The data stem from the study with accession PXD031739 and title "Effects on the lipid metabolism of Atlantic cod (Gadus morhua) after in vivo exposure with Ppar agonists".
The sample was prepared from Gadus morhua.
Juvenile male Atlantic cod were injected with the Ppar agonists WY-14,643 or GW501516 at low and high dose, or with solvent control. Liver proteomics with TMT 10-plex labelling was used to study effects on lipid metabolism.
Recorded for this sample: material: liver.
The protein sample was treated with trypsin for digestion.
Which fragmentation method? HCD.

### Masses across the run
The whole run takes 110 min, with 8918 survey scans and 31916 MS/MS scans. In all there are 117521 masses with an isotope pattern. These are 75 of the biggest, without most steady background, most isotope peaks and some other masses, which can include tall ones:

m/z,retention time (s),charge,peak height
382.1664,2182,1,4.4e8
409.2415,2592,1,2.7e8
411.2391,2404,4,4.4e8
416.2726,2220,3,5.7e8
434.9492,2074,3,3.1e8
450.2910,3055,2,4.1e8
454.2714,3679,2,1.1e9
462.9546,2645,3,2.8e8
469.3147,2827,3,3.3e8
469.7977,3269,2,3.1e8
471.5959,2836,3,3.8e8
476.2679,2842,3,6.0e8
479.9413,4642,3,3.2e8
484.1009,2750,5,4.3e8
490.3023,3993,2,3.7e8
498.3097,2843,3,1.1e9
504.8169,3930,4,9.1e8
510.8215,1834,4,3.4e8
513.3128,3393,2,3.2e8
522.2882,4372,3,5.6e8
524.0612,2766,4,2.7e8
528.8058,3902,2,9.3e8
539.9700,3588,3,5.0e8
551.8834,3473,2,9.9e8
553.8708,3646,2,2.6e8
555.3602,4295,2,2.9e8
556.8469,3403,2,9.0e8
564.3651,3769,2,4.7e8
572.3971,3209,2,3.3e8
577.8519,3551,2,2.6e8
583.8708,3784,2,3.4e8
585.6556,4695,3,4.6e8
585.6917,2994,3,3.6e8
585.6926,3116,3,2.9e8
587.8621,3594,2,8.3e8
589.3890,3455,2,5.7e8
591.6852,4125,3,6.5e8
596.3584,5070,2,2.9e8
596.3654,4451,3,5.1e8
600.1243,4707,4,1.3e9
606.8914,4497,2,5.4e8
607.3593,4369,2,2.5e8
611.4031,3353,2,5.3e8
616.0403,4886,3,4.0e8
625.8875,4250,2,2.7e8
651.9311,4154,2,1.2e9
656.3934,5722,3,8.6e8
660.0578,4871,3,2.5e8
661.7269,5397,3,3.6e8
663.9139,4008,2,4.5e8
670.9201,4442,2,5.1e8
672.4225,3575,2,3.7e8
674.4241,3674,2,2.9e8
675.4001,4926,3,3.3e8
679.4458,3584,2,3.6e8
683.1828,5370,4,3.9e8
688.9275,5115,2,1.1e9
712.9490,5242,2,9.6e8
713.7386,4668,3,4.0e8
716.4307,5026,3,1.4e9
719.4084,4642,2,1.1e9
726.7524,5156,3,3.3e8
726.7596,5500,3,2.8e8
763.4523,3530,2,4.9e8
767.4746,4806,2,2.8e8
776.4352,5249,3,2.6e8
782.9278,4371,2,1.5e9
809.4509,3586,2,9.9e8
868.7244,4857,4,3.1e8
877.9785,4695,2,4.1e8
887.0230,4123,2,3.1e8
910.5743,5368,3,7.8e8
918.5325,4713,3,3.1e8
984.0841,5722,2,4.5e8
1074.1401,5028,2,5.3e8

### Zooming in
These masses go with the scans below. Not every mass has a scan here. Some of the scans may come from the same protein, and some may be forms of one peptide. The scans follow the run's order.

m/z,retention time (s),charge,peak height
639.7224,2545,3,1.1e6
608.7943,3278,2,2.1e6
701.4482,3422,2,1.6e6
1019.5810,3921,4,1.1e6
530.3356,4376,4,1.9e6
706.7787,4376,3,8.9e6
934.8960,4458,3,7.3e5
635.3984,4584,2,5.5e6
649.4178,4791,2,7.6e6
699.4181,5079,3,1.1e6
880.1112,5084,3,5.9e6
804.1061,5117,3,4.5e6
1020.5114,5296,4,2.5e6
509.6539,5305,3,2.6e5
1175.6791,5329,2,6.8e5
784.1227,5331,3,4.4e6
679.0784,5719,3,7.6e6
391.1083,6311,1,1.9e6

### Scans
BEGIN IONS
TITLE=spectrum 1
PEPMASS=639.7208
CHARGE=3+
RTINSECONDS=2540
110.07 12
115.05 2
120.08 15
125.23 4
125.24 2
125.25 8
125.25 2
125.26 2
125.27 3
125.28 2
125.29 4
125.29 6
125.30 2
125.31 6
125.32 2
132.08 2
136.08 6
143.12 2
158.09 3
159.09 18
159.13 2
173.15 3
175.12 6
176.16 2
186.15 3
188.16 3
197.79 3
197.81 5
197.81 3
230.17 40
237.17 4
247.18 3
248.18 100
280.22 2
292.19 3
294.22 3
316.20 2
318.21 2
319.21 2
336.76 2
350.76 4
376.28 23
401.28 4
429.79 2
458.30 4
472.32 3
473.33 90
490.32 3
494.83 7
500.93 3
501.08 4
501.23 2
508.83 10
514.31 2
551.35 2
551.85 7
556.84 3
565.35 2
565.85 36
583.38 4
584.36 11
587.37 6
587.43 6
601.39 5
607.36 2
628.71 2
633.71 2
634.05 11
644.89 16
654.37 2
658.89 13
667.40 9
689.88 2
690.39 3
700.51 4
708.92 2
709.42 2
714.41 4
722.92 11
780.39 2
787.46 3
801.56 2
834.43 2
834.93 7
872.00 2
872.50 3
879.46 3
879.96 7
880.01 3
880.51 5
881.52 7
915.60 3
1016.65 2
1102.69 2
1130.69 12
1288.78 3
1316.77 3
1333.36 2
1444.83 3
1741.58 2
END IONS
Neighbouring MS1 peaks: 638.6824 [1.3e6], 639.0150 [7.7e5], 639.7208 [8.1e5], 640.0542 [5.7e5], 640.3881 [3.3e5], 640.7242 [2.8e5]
Assignments:
115.05,internal GG
159.09,imm(W)
230.17,tag ion
237.17,y2^2
294.22,b1^2
350.76,b2^2
376.28,y1
401.28,b3^2
429.79,b4^2
458.30,b5^2
473.33,y2
508.83,b6^2
556.84,b7-H2O^2
565.85,b7^2
583.38,y3-H2O
584.36,y3-NH3
587.43,b1
601.39,y3
633.71,prec-H2O^3
634.05,prec-NH3^3
658.89,b8^2
700.51,b2
714.41,b9-NH3^2
722.92,b9^2
787.46,y4
801.56,b3
915.60,b5
1016.65,b6
1102.69,a7
1130.69,b7
1288.78,a8
1316.77,b8
1444.83,b9
Best candidate: (+229.16)-K(+229.16)LTGGTNWQPK(+229.16)
Confidence: secure
Also possible: none close

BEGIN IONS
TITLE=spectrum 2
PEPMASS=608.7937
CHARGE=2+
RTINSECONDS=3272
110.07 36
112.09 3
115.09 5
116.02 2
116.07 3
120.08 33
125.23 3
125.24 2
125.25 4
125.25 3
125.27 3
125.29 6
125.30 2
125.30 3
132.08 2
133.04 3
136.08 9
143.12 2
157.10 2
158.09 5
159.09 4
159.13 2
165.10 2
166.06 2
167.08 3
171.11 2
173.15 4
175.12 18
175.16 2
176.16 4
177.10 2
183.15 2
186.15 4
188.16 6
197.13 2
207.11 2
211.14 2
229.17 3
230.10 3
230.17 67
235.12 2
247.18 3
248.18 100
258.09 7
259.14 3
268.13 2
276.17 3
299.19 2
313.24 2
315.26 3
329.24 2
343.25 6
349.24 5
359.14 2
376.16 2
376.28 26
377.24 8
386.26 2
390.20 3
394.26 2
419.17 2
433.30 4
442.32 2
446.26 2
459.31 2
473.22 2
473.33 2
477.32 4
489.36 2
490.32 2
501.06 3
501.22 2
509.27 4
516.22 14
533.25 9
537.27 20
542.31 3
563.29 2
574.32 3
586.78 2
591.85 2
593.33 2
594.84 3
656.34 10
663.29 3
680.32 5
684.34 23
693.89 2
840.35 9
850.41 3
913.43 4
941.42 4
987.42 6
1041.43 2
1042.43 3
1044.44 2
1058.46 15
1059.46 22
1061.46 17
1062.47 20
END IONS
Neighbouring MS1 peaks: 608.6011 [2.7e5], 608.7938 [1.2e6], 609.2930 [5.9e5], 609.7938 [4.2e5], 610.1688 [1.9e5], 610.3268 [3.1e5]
Assignments:
112.09,imm(R-NH3)
120.08,imm(F)
133.04,imm(C(cam))
158.09,y1-NH3
175.12,y1
230.17,tag ion
259.14,y2-NH3
276.17,y2
349.24,a1
359.14,internal PC(+57.02)T
377.24,b1
419.17,y3-NH3
509.27,a2
516.22,y4-NH3
533.25,y4
537.27,b2
656.34,a3
663.29,y5-NH3
680.32,y5
684.34,b3
840.35,y6
913.43,a5
941.42,b5
Best candidate: (+229.16)-FC(+57.02)FPC(+57.02)TR
Confidence: probable
Also possible: none close

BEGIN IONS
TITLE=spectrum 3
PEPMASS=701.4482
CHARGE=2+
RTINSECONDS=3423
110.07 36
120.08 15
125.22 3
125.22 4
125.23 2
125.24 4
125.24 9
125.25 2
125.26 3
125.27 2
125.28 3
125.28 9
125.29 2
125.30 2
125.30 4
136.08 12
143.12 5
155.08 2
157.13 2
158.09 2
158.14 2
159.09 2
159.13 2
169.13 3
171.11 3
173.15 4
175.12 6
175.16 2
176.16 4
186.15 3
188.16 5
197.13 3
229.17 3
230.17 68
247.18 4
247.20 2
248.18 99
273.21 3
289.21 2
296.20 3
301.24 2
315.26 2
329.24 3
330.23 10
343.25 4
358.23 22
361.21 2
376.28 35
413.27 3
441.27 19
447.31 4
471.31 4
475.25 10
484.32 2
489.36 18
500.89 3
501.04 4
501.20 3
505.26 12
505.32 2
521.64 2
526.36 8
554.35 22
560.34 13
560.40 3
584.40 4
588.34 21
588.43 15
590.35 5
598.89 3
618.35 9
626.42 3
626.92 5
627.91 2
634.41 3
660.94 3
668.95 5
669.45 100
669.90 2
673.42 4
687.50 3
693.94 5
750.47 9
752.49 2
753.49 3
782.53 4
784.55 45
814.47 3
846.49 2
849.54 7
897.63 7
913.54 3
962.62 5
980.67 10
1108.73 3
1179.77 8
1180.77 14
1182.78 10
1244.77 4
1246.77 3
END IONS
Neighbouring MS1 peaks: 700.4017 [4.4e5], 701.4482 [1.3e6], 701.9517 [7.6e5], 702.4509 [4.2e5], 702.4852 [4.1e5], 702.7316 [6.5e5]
Assignments:
230.17,tag ion
296.20,internal PVV
330.23,a1
358.23,b1
376.28,y1
441.27,b2-CH4SO
489.36,y2
505.26,b2
554.35,b3-CH4SO
588.43,y3
590.35,a3
618.35,b3
669.45,prec-CH4SO^2
687.50,y4
750.47,b5-CH4SO
784.55,y5
814.47,b5
849.54,b6-CH4SO
897.63,y6
913.54,b6
962.62,b7-CH4SO
980.67,y7-CH4SO
Best candidate: (+229.16)-QM(+15.99)LPVVLK(+229.16)
Confidence: secure
Also possible: none close

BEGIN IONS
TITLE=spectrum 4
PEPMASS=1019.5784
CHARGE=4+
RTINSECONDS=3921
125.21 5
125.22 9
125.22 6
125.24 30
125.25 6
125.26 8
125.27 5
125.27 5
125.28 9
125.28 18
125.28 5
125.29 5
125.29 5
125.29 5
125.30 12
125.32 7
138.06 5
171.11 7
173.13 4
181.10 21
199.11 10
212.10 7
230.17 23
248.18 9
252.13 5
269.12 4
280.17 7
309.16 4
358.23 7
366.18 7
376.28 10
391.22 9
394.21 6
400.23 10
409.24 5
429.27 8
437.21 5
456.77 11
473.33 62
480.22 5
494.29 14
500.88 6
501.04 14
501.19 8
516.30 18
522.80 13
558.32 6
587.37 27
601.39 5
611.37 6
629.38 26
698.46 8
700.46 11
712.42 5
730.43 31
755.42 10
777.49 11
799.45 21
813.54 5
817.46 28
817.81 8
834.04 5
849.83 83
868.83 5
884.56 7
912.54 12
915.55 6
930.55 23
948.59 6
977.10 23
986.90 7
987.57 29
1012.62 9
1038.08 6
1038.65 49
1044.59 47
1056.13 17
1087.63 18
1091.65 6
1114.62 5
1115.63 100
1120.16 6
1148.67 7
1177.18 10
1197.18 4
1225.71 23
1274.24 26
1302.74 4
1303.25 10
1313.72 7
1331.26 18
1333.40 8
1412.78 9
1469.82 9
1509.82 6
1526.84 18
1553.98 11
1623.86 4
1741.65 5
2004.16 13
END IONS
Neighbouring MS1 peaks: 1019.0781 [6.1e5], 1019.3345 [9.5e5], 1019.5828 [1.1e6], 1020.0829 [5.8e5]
Assignments:
171.11,internal LG
181.10,internal PT-H2O
199.11,internal PT
212.10,internal NP
230.17,tag ion
252.13,internal GPP
269.12,internal PGGG
309.16,internal GGPP
358.23,b1
366.18,internal PPGGG
376.28,y1
429.27,b2
437.21,internal PPGGGA
473.33,y2
516.30,b3
587.37,y3
601.39,a4
611.37,b4-H2O
629.38,b4
698.46,y8^2
700.46,y4
712.42,b5-H2O
730.43,b5
777.49,y10^2
799.45,b6-H2O
813.54,y5
817.46,b6
834.04,y11^2
849.83,y23^3
868.83,y24^3
884.56,y12^2
912.54,b7-H2O
930.55,b7
948.59,y14^2
977.10,y15^2
986.90,y28^3
987.57,b8
1012.62,y16^2
1038.65,y7
1044.59,b9
1056.13,y17^2
1087.63,a10
1091.65,y18^2
1115.63,b10
1120.16,y19^2
1148.67,y20^2
1177.18,y21^2
1225.71,y22^2
1274.24,y23^2
1302.74,y24^2
1303.25,y24^2 iso1
1313.72,b12
1331.26,y25^2
1469.82,b14
1509.82,b15-NH3
1526.84,b15
1553.98,y10
Best candidate: (+229.16)-QASITSLGGAPTVGGPPGGGASAGGATISAK(+229.16)PQIINPK(+229.16) isolated at M+2
Confidence: secure
Also possible: none close

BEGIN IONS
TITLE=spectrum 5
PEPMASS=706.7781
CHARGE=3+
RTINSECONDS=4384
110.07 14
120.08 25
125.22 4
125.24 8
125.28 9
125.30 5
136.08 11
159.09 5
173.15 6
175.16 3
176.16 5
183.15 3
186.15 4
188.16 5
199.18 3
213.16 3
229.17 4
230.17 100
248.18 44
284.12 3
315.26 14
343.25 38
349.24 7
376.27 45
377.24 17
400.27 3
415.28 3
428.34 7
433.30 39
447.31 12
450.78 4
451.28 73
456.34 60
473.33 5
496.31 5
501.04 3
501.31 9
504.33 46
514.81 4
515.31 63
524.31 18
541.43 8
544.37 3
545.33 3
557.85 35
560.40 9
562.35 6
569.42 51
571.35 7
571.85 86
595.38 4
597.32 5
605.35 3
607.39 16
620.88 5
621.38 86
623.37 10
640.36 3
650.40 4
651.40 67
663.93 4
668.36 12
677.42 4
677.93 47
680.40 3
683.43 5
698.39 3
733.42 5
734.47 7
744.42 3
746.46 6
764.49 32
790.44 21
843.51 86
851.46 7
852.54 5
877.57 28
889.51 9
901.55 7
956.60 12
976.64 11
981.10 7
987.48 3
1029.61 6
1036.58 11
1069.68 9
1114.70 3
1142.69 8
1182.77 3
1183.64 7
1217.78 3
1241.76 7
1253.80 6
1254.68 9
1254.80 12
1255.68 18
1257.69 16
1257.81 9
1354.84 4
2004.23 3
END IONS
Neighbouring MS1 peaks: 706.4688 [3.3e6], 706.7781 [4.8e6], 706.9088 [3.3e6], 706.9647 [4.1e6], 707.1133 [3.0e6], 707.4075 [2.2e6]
Assignments:
120.08,imm(F)
213.16,internal LV
230.17,tag ion
376.27,y1
415.28,y2-H2O
433.30,y2
451.28,b4^2
504.33,y3
515.31,b5^2
571.85,b6^2
621.38,b7^2
651.40,y4
677.93,b8^2
734.47,b9^2
764.49,y5
843.51,b11^2
877.57,y6
901.55,b4
976.64,y7
1029.61,b5
1114.70,a6
1142.69,b6
1217.78,y9
1241.76,b7
1354.84,b8
Best candidate: (+229.16)-AK(+229.16)QDQLVLIFAGK(+229.16)
Confidence: secure
Also possible: none close

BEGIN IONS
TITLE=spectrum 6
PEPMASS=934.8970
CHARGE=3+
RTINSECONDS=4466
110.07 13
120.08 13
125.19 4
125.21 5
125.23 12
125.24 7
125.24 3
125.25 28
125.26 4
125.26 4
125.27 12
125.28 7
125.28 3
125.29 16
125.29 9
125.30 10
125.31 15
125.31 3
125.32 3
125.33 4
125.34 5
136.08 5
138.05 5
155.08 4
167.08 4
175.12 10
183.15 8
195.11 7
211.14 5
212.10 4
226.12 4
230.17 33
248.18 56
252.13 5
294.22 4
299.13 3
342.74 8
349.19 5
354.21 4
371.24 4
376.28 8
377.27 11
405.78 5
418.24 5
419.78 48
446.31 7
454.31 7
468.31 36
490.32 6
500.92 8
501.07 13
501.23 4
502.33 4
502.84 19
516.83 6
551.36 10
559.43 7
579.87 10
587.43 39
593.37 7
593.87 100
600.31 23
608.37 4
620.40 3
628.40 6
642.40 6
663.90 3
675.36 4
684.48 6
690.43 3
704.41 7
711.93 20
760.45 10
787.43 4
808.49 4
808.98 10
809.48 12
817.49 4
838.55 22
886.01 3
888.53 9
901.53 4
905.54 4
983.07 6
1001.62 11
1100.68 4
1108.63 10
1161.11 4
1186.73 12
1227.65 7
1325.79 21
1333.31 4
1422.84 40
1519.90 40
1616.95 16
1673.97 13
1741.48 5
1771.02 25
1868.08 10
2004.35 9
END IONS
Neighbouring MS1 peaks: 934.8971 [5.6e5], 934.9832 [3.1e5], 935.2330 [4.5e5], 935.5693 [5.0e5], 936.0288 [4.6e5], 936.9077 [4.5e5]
Assignments:
136.08,imm(Y)
155.08,internal PG
175.12,y1
183.15,internal IP-CO
195.11,internal PP
211.14,internal IP
226.12,internal PQ
230.17,tag ion
252.13,internal PPG
294.22,b1^2
342.74,b2^2
349.19,internal PPGP
354.21,y3-NH3
371.24,y3
419.78,b4^2
468.31,b5^2
516.83,b6^2
559.43,a1
587.43,b1
593.87,b8^2
642.40,b9^2
684.48,b2
704.41,y6
711.93,y13^2
760.45,y14^2
808.98,y15^2
809.48,y15^2 iso1
817.49,y7
838.55,b4
886.01,y17^2
888.53,y8
901.53,b14^2
983.07,y19^2
1001.62,y9
1100.68,y10
1108.63,y22^2
1186.73,b8
1325.79,y12
1422.84,y13
1519.90,y14
1616.95,y15
1673.97,y16
1771.02,y17
1868.08,y18
Best candidate: (+229.16)-K(+229.16)PPGPPPGPPPPQVLALYGIPVR
Confidence: secure
Also possible: none close

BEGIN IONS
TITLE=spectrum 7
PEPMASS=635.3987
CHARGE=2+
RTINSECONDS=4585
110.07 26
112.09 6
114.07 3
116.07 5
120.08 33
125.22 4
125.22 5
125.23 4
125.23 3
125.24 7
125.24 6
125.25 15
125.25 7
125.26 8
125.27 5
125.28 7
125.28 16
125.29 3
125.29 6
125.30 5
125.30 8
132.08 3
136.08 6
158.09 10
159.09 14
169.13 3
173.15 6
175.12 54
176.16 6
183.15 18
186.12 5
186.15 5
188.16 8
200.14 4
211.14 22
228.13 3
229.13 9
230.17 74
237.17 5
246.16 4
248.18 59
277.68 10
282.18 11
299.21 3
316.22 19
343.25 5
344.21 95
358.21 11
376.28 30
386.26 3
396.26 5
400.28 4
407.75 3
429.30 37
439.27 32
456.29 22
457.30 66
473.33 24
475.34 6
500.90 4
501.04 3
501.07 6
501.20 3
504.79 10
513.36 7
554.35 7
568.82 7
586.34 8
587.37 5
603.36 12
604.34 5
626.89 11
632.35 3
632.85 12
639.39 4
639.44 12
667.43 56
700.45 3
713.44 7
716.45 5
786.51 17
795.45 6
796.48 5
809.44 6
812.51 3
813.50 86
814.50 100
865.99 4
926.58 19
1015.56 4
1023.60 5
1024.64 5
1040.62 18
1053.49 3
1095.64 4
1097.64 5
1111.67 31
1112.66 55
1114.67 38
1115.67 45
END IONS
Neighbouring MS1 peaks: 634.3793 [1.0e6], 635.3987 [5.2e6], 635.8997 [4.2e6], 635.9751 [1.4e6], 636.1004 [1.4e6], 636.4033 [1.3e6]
Assignments:
112.09,imm(R-NH3)
120.08,imm(F)
158.09,y1-NH3
175.12,y1
183.15,internal LP-CO
211.14,internal LP
229.13,y2-NH3
230.17,tag ion
246.16,y2
282.18,internal PLA
316.22,a1
344.21,b1
358.21,internal PLF
429.30,a2
439.27,y4-NH3
456.29,y4
457.30,b2
554.35,b3
586.34,y5-NH3
603.36,y5
626.89,prec-NH3^2
639.39,internal PLFPLA
639.44,a4
667.43,b4
716.45,y6
786.51,a5
813.50,y7
814.50,b5
926.58,y8
1024.64,b7
Best candidate: (+229.16)-NLPLFPLAR
Confidence: secure
Also possible: none close

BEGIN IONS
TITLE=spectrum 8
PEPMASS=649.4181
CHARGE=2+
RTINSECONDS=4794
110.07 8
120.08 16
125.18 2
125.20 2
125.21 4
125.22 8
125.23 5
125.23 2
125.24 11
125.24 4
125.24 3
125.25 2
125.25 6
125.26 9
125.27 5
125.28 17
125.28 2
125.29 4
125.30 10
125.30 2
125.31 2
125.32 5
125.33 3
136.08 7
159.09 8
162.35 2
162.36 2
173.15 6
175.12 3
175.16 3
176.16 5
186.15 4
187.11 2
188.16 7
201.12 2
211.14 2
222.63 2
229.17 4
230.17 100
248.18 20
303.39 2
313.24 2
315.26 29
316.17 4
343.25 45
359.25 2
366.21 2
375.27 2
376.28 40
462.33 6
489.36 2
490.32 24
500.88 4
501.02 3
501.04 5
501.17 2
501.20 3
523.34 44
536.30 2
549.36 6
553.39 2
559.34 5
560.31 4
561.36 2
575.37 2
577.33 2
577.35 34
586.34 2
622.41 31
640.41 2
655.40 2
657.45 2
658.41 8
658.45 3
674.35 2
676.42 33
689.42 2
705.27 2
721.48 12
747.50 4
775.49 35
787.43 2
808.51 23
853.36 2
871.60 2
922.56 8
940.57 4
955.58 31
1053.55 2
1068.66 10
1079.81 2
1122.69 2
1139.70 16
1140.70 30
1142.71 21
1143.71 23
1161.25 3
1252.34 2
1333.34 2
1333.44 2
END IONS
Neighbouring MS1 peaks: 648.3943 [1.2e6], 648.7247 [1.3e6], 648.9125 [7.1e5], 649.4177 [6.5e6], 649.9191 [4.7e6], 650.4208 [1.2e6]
Assignments:
120.08,imm(F)
187.11,internal SV
230.17,tag ion
315.26,a1
343.25,b1
359.25,y1-NH3
376.28,y1
462.33,a2
490.32,b2
523.34,y2
549.36,a3
559.34,b3-H2O
577.35,b3
622.41,y3
640.41,prec-H2O^2
658.41,b4-H2O
676.42,b4
721.48,y4
747.50,a5
775.49,b5
808.51,y5
922.56,b6
955.58,y6
Best candidate: (+229.16)-LFSVVFK(+229.16)
Confidence: secure
Also possible: none close

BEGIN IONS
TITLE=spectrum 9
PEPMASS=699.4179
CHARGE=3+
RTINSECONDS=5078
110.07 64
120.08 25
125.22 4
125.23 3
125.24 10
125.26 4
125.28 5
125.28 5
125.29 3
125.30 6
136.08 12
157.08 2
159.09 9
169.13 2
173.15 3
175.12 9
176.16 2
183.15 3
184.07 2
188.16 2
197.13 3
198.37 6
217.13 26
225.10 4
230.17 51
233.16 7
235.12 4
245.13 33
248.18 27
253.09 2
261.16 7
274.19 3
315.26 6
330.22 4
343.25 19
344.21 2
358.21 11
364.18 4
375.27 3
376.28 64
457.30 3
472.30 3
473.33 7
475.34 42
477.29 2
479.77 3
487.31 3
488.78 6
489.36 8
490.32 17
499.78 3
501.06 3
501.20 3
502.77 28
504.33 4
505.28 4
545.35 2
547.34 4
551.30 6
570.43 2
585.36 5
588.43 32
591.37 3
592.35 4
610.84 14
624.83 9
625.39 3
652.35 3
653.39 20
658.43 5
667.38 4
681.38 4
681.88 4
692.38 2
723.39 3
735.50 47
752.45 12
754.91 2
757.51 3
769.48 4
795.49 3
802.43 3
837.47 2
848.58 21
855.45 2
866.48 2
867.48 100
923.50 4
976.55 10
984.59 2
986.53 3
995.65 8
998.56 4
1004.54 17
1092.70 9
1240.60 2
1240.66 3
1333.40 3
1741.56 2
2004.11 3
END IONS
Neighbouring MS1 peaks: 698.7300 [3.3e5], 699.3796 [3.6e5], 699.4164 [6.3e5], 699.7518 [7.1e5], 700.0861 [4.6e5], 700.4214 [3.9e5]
Assignments:
110.07,imm(H)
120.08,imm(F)
136.08,imm(Y)
217.13,internal PF-CO
225.10,internal DH-CO
230.17,tag ion
233.16,internal FI-CO
235.12,internal HP
245.13,internal PF
253.09,internal DH
261.16,internal FI
315.26,a1
343.25,b1
358.21,internal PFI
376.28,y1
475.34,y2
490.32,b2
502.77,b6^2
505.28,internal PFIF
551.30,b7^2
588.43,y3
624.83,b8^2
625.39,a3
653.39,b3
681.38,b9^2
681.88,b9^2 iso1
735.50,y4
752.45,b4
754.91,b10^2
848.58,y5
867.48,b5
976.55,a6
986.53,b6-H2O
995.65,y6
1004.54,b6
1092.70,y7
Best candidate: (+229.16)-LFYVDHPFIFLVK(+229.16)
Confidence: secure
Also possible: none close

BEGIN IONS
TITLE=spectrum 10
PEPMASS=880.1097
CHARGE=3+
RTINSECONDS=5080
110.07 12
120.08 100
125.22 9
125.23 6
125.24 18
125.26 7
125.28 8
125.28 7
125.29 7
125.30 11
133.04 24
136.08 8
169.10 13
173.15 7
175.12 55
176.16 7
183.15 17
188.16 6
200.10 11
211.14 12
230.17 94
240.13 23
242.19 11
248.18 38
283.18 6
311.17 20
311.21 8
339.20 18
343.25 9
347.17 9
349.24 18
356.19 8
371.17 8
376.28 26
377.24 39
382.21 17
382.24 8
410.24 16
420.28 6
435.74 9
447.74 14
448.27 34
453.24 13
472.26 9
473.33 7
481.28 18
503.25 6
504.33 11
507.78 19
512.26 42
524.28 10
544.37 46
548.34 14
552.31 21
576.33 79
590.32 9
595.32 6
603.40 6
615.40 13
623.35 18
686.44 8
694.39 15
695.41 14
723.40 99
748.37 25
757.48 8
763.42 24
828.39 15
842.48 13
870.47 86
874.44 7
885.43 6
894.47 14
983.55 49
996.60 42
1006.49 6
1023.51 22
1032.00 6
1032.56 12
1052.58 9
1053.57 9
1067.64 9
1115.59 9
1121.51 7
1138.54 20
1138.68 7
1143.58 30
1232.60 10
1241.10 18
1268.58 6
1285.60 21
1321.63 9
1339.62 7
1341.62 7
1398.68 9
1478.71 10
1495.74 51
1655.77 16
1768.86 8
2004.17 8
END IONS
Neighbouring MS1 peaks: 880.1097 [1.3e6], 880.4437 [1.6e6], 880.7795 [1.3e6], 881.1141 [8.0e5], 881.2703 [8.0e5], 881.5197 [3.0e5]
Assignments:
120.08,imm(F)
133.04,imm(C(cam))
175.12,y1
183.15,internal PL-CO
200.10,internal AQ
211.14,internal PL
230.17,tag ion
347.17,internal AQF
349.24,a1
371.17,internal LC(+57.02)P
377.24,b1
420.28,a2
447.74,y5^2
448.27,b2
503.25,y6-H2O^2
512.26,y6^2
548.34,a3
576.33,b3
695.41,a4
723.40,b4
748.37,y10^2
828.39,y11^2
842.48,a5
870.47,b5
874.44,prec-NH3^3
894.47,y5
983.55,b6
1006.49,y6-NH3
1023.51,y6
1032.00,y14^2
1115.59,a7
1121.51,y7-NH3
1138.54,y7
1143.58,b7
1232.60,b16^2
1268.58,y8-NH3
1285.60,y8
1398.68,y9
1478.71,y10-NH3
1495.74,y10
1655.77,y11
1768.86,y12
Best candidate: (+229.16)-FAQFFLC(+57.02)PLFDESC(+57.02)K(+229.16)DR
Confidence: secure
Also possible: none close

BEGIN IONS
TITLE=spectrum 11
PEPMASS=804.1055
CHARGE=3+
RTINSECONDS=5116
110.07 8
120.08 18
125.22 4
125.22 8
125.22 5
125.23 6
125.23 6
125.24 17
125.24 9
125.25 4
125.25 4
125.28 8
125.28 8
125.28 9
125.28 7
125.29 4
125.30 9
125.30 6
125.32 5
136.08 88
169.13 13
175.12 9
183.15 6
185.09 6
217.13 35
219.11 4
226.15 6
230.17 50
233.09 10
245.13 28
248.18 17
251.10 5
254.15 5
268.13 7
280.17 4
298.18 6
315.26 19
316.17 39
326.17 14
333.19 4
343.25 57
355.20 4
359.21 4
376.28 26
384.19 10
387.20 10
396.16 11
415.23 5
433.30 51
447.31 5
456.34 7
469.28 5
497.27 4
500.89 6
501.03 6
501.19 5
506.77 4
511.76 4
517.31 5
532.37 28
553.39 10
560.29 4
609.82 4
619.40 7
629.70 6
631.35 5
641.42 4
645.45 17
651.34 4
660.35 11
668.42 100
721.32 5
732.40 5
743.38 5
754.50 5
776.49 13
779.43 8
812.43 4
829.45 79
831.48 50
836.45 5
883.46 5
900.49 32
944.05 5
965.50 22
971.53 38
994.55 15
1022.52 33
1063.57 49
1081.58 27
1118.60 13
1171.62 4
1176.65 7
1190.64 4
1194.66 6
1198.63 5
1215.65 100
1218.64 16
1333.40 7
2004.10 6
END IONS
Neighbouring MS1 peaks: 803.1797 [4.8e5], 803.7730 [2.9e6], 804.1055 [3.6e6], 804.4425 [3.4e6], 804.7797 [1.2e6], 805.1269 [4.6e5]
Assignments:
120.08,imm(F)
136.08,imm(Y)
175.12,y1
217.13,internal PF-CO
219.11,internal FA
230.17,tag ion
233.09,internal YS-H2O
245.13,internal PF
251.10,internal YS
280.17,internal SIP-H2O
298.18,internal SIP
315.26,a1
316.17,y3-NH3
326.17,internal PLD
333.19,y3
343.25,b1
384.19,internal APTN
387.20,internal PFAA
415.23,y8^2
497.27,internal PTNAL
517.31,y5
553.39,b3
631.35,y6
668.42,b4
732.40,y7
812.43,y8-NH3
829.45,y8
831.48,b5
883.46,y9-NH3
900.49,y9
971.53,y10
994.55,b6
1063.57,b7-H2O
1081.58,b7
1118.60,y11
1176.65,b8-H2O
1194.66,b8
1198.63,y12-NH3
1215.65,y12
Best candidate: (+229.16)-IPLDYYSIPFAAPTNALTGR isolated at M+1
Confidence: secure
Also possible: none close

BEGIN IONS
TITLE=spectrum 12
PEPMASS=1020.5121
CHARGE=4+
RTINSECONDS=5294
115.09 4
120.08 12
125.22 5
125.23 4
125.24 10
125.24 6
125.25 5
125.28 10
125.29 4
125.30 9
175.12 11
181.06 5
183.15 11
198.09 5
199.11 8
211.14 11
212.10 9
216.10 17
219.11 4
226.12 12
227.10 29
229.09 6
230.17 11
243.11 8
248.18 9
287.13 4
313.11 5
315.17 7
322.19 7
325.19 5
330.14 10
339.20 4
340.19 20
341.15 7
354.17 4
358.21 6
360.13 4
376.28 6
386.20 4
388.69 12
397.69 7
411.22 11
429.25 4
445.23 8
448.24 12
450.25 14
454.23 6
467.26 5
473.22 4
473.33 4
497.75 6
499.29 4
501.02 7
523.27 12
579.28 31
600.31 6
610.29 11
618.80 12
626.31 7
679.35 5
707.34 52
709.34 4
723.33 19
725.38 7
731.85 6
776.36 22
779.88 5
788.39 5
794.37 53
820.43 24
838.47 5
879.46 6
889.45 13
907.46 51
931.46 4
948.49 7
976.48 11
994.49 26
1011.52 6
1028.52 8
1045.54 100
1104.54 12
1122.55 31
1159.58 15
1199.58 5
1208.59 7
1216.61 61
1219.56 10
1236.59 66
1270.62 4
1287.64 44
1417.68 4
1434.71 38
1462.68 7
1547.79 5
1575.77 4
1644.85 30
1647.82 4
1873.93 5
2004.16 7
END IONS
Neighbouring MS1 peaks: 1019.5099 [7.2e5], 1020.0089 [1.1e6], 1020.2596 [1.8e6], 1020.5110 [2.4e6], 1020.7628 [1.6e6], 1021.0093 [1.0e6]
Assignments:
120.08,imm(F)
175.12,y1
183.15,internal PL-CO
198.09,internal QS-H2O
199.11,internal PE-CO
211.14,internal PL
212.10,internal NP
216.10,internal QS
219.11,internal FA
226.12,internal PQ
227.10,internal PE
229.09,internal NN
230.17,tag ion
243.11,internal QN
287.13,internal ASQ
315.17,internal SQV
322.19,y2
325.19,internal NPL
330.14,internal SQN
339.20,internal PQL
340.19,internal PEL
341.15,internal NPE
354.17,y5^2
358.21,internal PLF
360.13,internal MNN
386.20,internal ASQV
411.22,internal PELA
429.25,internal PLFA
448.24,b2
450.25,y3
454.23,internal NPEL
467.26,internal PQLQ
473.22,internal LMNN
523.27,y8^2
579.28,b3
600.31,internal PLFAGN
626.31,internal PELASQ
679.35,a4
707.34,b4
776.36,b5-H2O
794.37,b5
820.43,y6
879.46,a6
889.45,b6-H2O
907.46,b6
931.46,y7-NH3
948.49,y7
976.48,b7-H2O
994.49,b7
1028.52,y8-NH3
1045.54,y8
1104.54,b8-H2O
1122.55,b8
1159.58,y9
1199.58,y10-NH3
1208.59,a9
1216.61,y10
1219.56,b9-NH3
1236.59,b9
1270.62,y11-NH3
1287.64,y11
1417.68,y12-NH3
1434.71,y12
1462.68,b11
1547.79,y13
1575.77,b12
1644.85,y14
Best candidate: (+229.16)-SMMQSLSQNPELASQVLMNNPLFAGNPQLQEQFR isolated at M+2
Confidence: probable
Also possible: none close

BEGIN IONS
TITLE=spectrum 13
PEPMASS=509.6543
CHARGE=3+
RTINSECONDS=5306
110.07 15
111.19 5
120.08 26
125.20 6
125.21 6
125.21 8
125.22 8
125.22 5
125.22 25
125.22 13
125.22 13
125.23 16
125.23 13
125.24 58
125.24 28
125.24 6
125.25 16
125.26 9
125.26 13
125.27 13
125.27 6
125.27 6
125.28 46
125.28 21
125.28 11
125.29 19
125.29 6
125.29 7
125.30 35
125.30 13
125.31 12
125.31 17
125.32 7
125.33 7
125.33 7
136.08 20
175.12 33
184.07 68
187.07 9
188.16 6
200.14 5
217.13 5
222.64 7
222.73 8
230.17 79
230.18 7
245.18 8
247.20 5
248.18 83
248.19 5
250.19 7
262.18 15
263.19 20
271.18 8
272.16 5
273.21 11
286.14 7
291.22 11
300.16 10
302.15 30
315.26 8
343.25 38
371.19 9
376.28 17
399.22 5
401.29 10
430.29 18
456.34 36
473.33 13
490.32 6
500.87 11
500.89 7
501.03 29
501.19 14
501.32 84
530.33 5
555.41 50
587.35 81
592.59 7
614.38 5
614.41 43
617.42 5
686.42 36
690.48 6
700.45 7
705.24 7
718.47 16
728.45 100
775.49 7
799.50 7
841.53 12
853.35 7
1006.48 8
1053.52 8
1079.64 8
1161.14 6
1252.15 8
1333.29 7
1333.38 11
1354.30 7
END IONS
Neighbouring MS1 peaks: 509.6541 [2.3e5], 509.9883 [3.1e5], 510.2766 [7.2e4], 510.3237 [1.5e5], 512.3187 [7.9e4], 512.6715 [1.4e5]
Assignments:
175.12,y1
230.17,tag ion
271.18,y2-NH3
272.16,internal SAL
286.14,internal VGE
300.16,internal GEL
315.26,a1
343.25,b1
399.22,internal IVGE
401.29,y3
430.29,b2
473.33,a3
501.32,b3
530.33,y4
587.35,y5
614.41,b4
686.42,y6
700.45,a5
728.45,b5
799.50,y7
841.53,b6
Best candidate: (+229.16)-ISALNIVGELLR
Confidence: secure
Also possible: none close

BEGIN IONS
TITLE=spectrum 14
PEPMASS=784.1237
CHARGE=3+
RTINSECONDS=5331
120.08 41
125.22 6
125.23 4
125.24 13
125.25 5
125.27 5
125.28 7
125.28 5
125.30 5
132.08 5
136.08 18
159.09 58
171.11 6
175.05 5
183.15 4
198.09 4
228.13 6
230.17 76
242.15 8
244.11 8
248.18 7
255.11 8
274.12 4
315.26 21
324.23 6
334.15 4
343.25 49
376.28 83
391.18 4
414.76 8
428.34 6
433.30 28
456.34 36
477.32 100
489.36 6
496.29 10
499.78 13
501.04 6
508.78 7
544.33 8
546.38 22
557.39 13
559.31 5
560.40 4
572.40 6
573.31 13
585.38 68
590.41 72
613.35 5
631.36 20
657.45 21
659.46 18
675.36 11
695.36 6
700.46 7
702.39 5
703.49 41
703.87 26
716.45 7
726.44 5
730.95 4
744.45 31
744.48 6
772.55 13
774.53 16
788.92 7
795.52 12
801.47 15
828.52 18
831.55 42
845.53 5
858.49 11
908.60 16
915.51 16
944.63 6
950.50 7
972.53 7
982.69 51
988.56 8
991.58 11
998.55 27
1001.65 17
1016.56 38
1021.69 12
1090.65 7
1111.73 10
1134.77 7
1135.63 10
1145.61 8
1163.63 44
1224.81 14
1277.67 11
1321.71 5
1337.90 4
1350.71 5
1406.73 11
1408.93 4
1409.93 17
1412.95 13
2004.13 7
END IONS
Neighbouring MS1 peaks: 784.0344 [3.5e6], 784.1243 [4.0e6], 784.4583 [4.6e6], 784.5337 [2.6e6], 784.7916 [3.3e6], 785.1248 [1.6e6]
Assignments:
120.08,imm(F)
159.09,imm(W)
171.11,internal IG
228.13,internal IGG
230.17,tag ion
242.15,internal LGA
244.11,internal WG
315.26,a1
334.15,internal FW
343.25,b1
376.28,y1
391.18,internal FWG
477.32,y2
544.33,b4
572.40,y3-H2O
590.41,y3
613.35,b5-H2O
631.36,b5
703.49,y4
716.45,a6
726.44,b6-H2O
744.45,b6
774.53,y5
801.47,b7
831.55,y6
858.49,b8
915.51,b9
944.63,y7
988.56,a10
998.55,b10-H2O
1001.65,y8
1016.56,b10
1135.63,a11
1145.61,b11-H2O
1163.63,b11
1406.73,b13
Best candidate: (+229.16)-IGGSSIGGGTFWGLGALLTK(+229.16)
Confidence: secure
Also possible: none close
Likely also present: (+229.16)-LLEPLLLLGK(+229.16)/2 at m/z 784.03, with y2 433.30, b2 456.34, y3 546.38, b3 585.38, y4 659.46, y5 772.55, b5 795.52, b6 908.60, y7 982.69, b7 1021.69, y8 1111.73, b8 1134.77, y9 1224.81

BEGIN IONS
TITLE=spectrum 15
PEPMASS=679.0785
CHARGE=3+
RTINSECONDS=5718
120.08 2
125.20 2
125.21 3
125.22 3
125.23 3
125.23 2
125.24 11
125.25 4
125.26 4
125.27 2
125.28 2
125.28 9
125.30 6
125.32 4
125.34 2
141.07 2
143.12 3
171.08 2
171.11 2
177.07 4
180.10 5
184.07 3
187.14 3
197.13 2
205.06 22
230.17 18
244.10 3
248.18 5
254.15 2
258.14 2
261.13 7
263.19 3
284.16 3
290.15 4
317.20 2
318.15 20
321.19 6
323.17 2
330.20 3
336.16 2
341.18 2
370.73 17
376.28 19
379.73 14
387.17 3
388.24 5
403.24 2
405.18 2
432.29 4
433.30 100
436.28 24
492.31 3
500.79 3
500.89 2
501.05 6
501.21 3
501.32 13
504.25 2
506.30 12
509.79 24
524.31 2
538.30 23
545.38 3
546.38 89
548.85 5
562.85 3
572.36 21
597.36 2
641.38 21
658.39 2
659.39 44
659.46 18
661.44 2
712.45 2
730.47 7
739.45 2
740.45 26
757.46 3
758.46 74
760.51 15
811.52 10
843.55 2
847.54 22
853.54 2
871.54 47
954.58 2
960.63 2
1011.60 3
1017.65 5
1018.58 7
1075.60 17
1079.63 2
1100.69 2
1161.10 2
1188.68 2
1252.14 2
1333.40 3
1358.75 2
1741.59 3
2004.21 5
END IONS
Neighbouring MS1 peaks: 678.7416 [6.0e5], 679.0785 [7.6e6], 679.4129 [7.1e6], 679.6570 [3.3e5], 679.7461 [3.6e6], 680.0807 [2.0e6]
Assignments:
143.12,internal GL-CO
171.11,internal GL
177.07,internal M(+15.99)G-CO
205.06,internal M(+15.99)G
230.17,tag ion
258.14,internal ASV
261.13,internal IM(+15.99)
317.20,b1
318.15,internal IM(+15.99)G
376.28,y1
388.24,b2
405.18,internal M(+15.99)GLS
433.30,y2
501.32,b3
546.38,y3
572.36,b4
641.38,b5-H2O
659.39,b5
659.46,y4
730.47,a6
740.45,b6-H2O
758.46,b6
760.51,y5
843.55,a7
847.54,y6
853.54,b7-H2O
871.54,b7
954.58,b8-CH4SO
960.63,y7
1011.60,b9-CH4SO
1017.65,y8
1018.58,b8
1075.60,b9
1100.69,y9-CH4SO
1188.68,b10
1358.75,b12-H2O
Best candidate: (+229.16)-SALASVIM(+15.99)GLSTILGK(+229.16)
Confidence: secure
Also possible: none close

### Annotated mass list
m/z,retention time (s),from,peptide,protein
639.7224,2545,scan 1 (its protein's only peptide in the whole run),(+229.16)-K(+229.16)LTGGTNWQPK(+229.16),PICALM (rests on one peptide)
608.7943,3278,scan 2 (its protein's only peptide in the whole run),(+229.16)-FC(+57.02)FPC(+57.02)TR,Interferon regulatory factor 2 binding protein 1 (A0A8C4ZUC9) (rests on one peptide)
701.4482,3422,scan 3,(+229.16)-QM(+15.99)LPVVLK(+229.16),PPP2R1B
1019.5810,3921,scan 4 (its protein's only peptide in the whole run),(+229.16)-QASITSLGGAPTVGGPPGGGASAGGATISAK(+229.16)PQIINPK(+229.16) isolated at M+2,Wbp11/ELF5/Saf1 N-terminal domain-containing protein (A0A8C5A220) (rests on one peptide)
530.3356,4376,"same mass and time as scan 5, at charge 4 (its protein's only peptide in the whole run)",(+229.16)-AK(+229.16)QDQLVLIFAGK(+229.16),Ubiquilin-4 (A0A8C5D1F6) (rests on one peptide)
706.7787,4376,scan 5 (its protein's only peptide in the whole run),(+229.16)-AK(+229.16)QDQLVLIFAGK(+229.16),Ubiquilin-4 (A0A8C5D1F6) (rests on one peptide)
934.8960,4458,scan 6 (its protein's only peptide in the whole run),(+229.16)-K(+229.16)PPGPPPGPPPPQVLALYGIPVR,Wbp11/ELF5/Saf1 N-terminal domain-containing protein (A0A8C5A220) (rests on one peptide)
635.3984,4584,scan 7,(+229.16)-NLPLFPLAR,IDE
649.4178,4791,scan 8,(+229.16)-LFSVVFK(+229.16),pank4
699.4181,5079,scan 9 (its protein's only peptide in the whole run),(+229.16)-LFYVDHPFIFLVK(+229.16),serpinh1b (rests on one peptide)
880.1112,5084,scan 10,(+229.16)-FAQFFLC(+57.02)PLFDESC(+57.02)K(+229.16)DR,IDE
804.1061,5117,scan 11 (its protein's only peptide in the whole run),(+229.16)-IPLDYYSIPFAAPTNALTGR isolated at M+1,UBAP2L (rests on one peptide)
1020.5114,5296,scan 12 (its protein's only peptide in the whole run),(+229.16)-SMMQSLSQNPELASQVLMNNPLFAGNPQLQEQFR isolated at M+2,Ubiquilin-4 (A0A8C5D1F6) (rests on one peptide)
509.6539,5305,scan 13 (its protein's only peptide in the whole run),(+229.16)-ISALNIVGELLR,NDE1 (rests on one peptide)
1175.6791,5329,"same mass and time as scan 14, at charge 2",(+229.16)-IGGSSIGGGTFWGLGALLTK(+229.16),pank4
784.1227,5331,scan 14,(+229.16)-IGGSSIGGGTFWGLGALLTK(+229.16),pank4
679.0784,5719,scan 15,(+229.16)-SALASVIM(+15.99)GLSTILGK(+229.16),PPP2R1B
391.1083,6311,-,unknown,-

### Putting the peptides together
- Scans 3 and 15: 2 peptides of Protein phosphatase 2, regulatory subunit A, beta b (PPP2R1B, A0A8C5ANX9). These scans cover residues 343-358 and 520-527 of its 669 residues.
- Scans 4 and 6: 2 peptides of Wbp11/ELF5/Saf1 N-terminal domain-containing protein (A0A8C5A220). These scans cover residues 194-216 and 471-508 of its 586 residues.
- Scans 5 and 12: 2 peptides of Ubiquilin-4 (A0A8C5D1F6). These scans cover residues 59-71 and 405-438 of its 602 residues.
- Scans 7 and 10: 2 peptides of Insulin-degrading enzyme (IDE, A0A8C4Z924). These scans cover residues 171-187 and 951-959 of its 969 residues.
- Scans 8 and 14: 2 peptides of 4'-phosphopantetheine phosphatase (pank4, A0A8C5FMK1). These scans cover residues 208-227 and 758-764 of its 790 residues.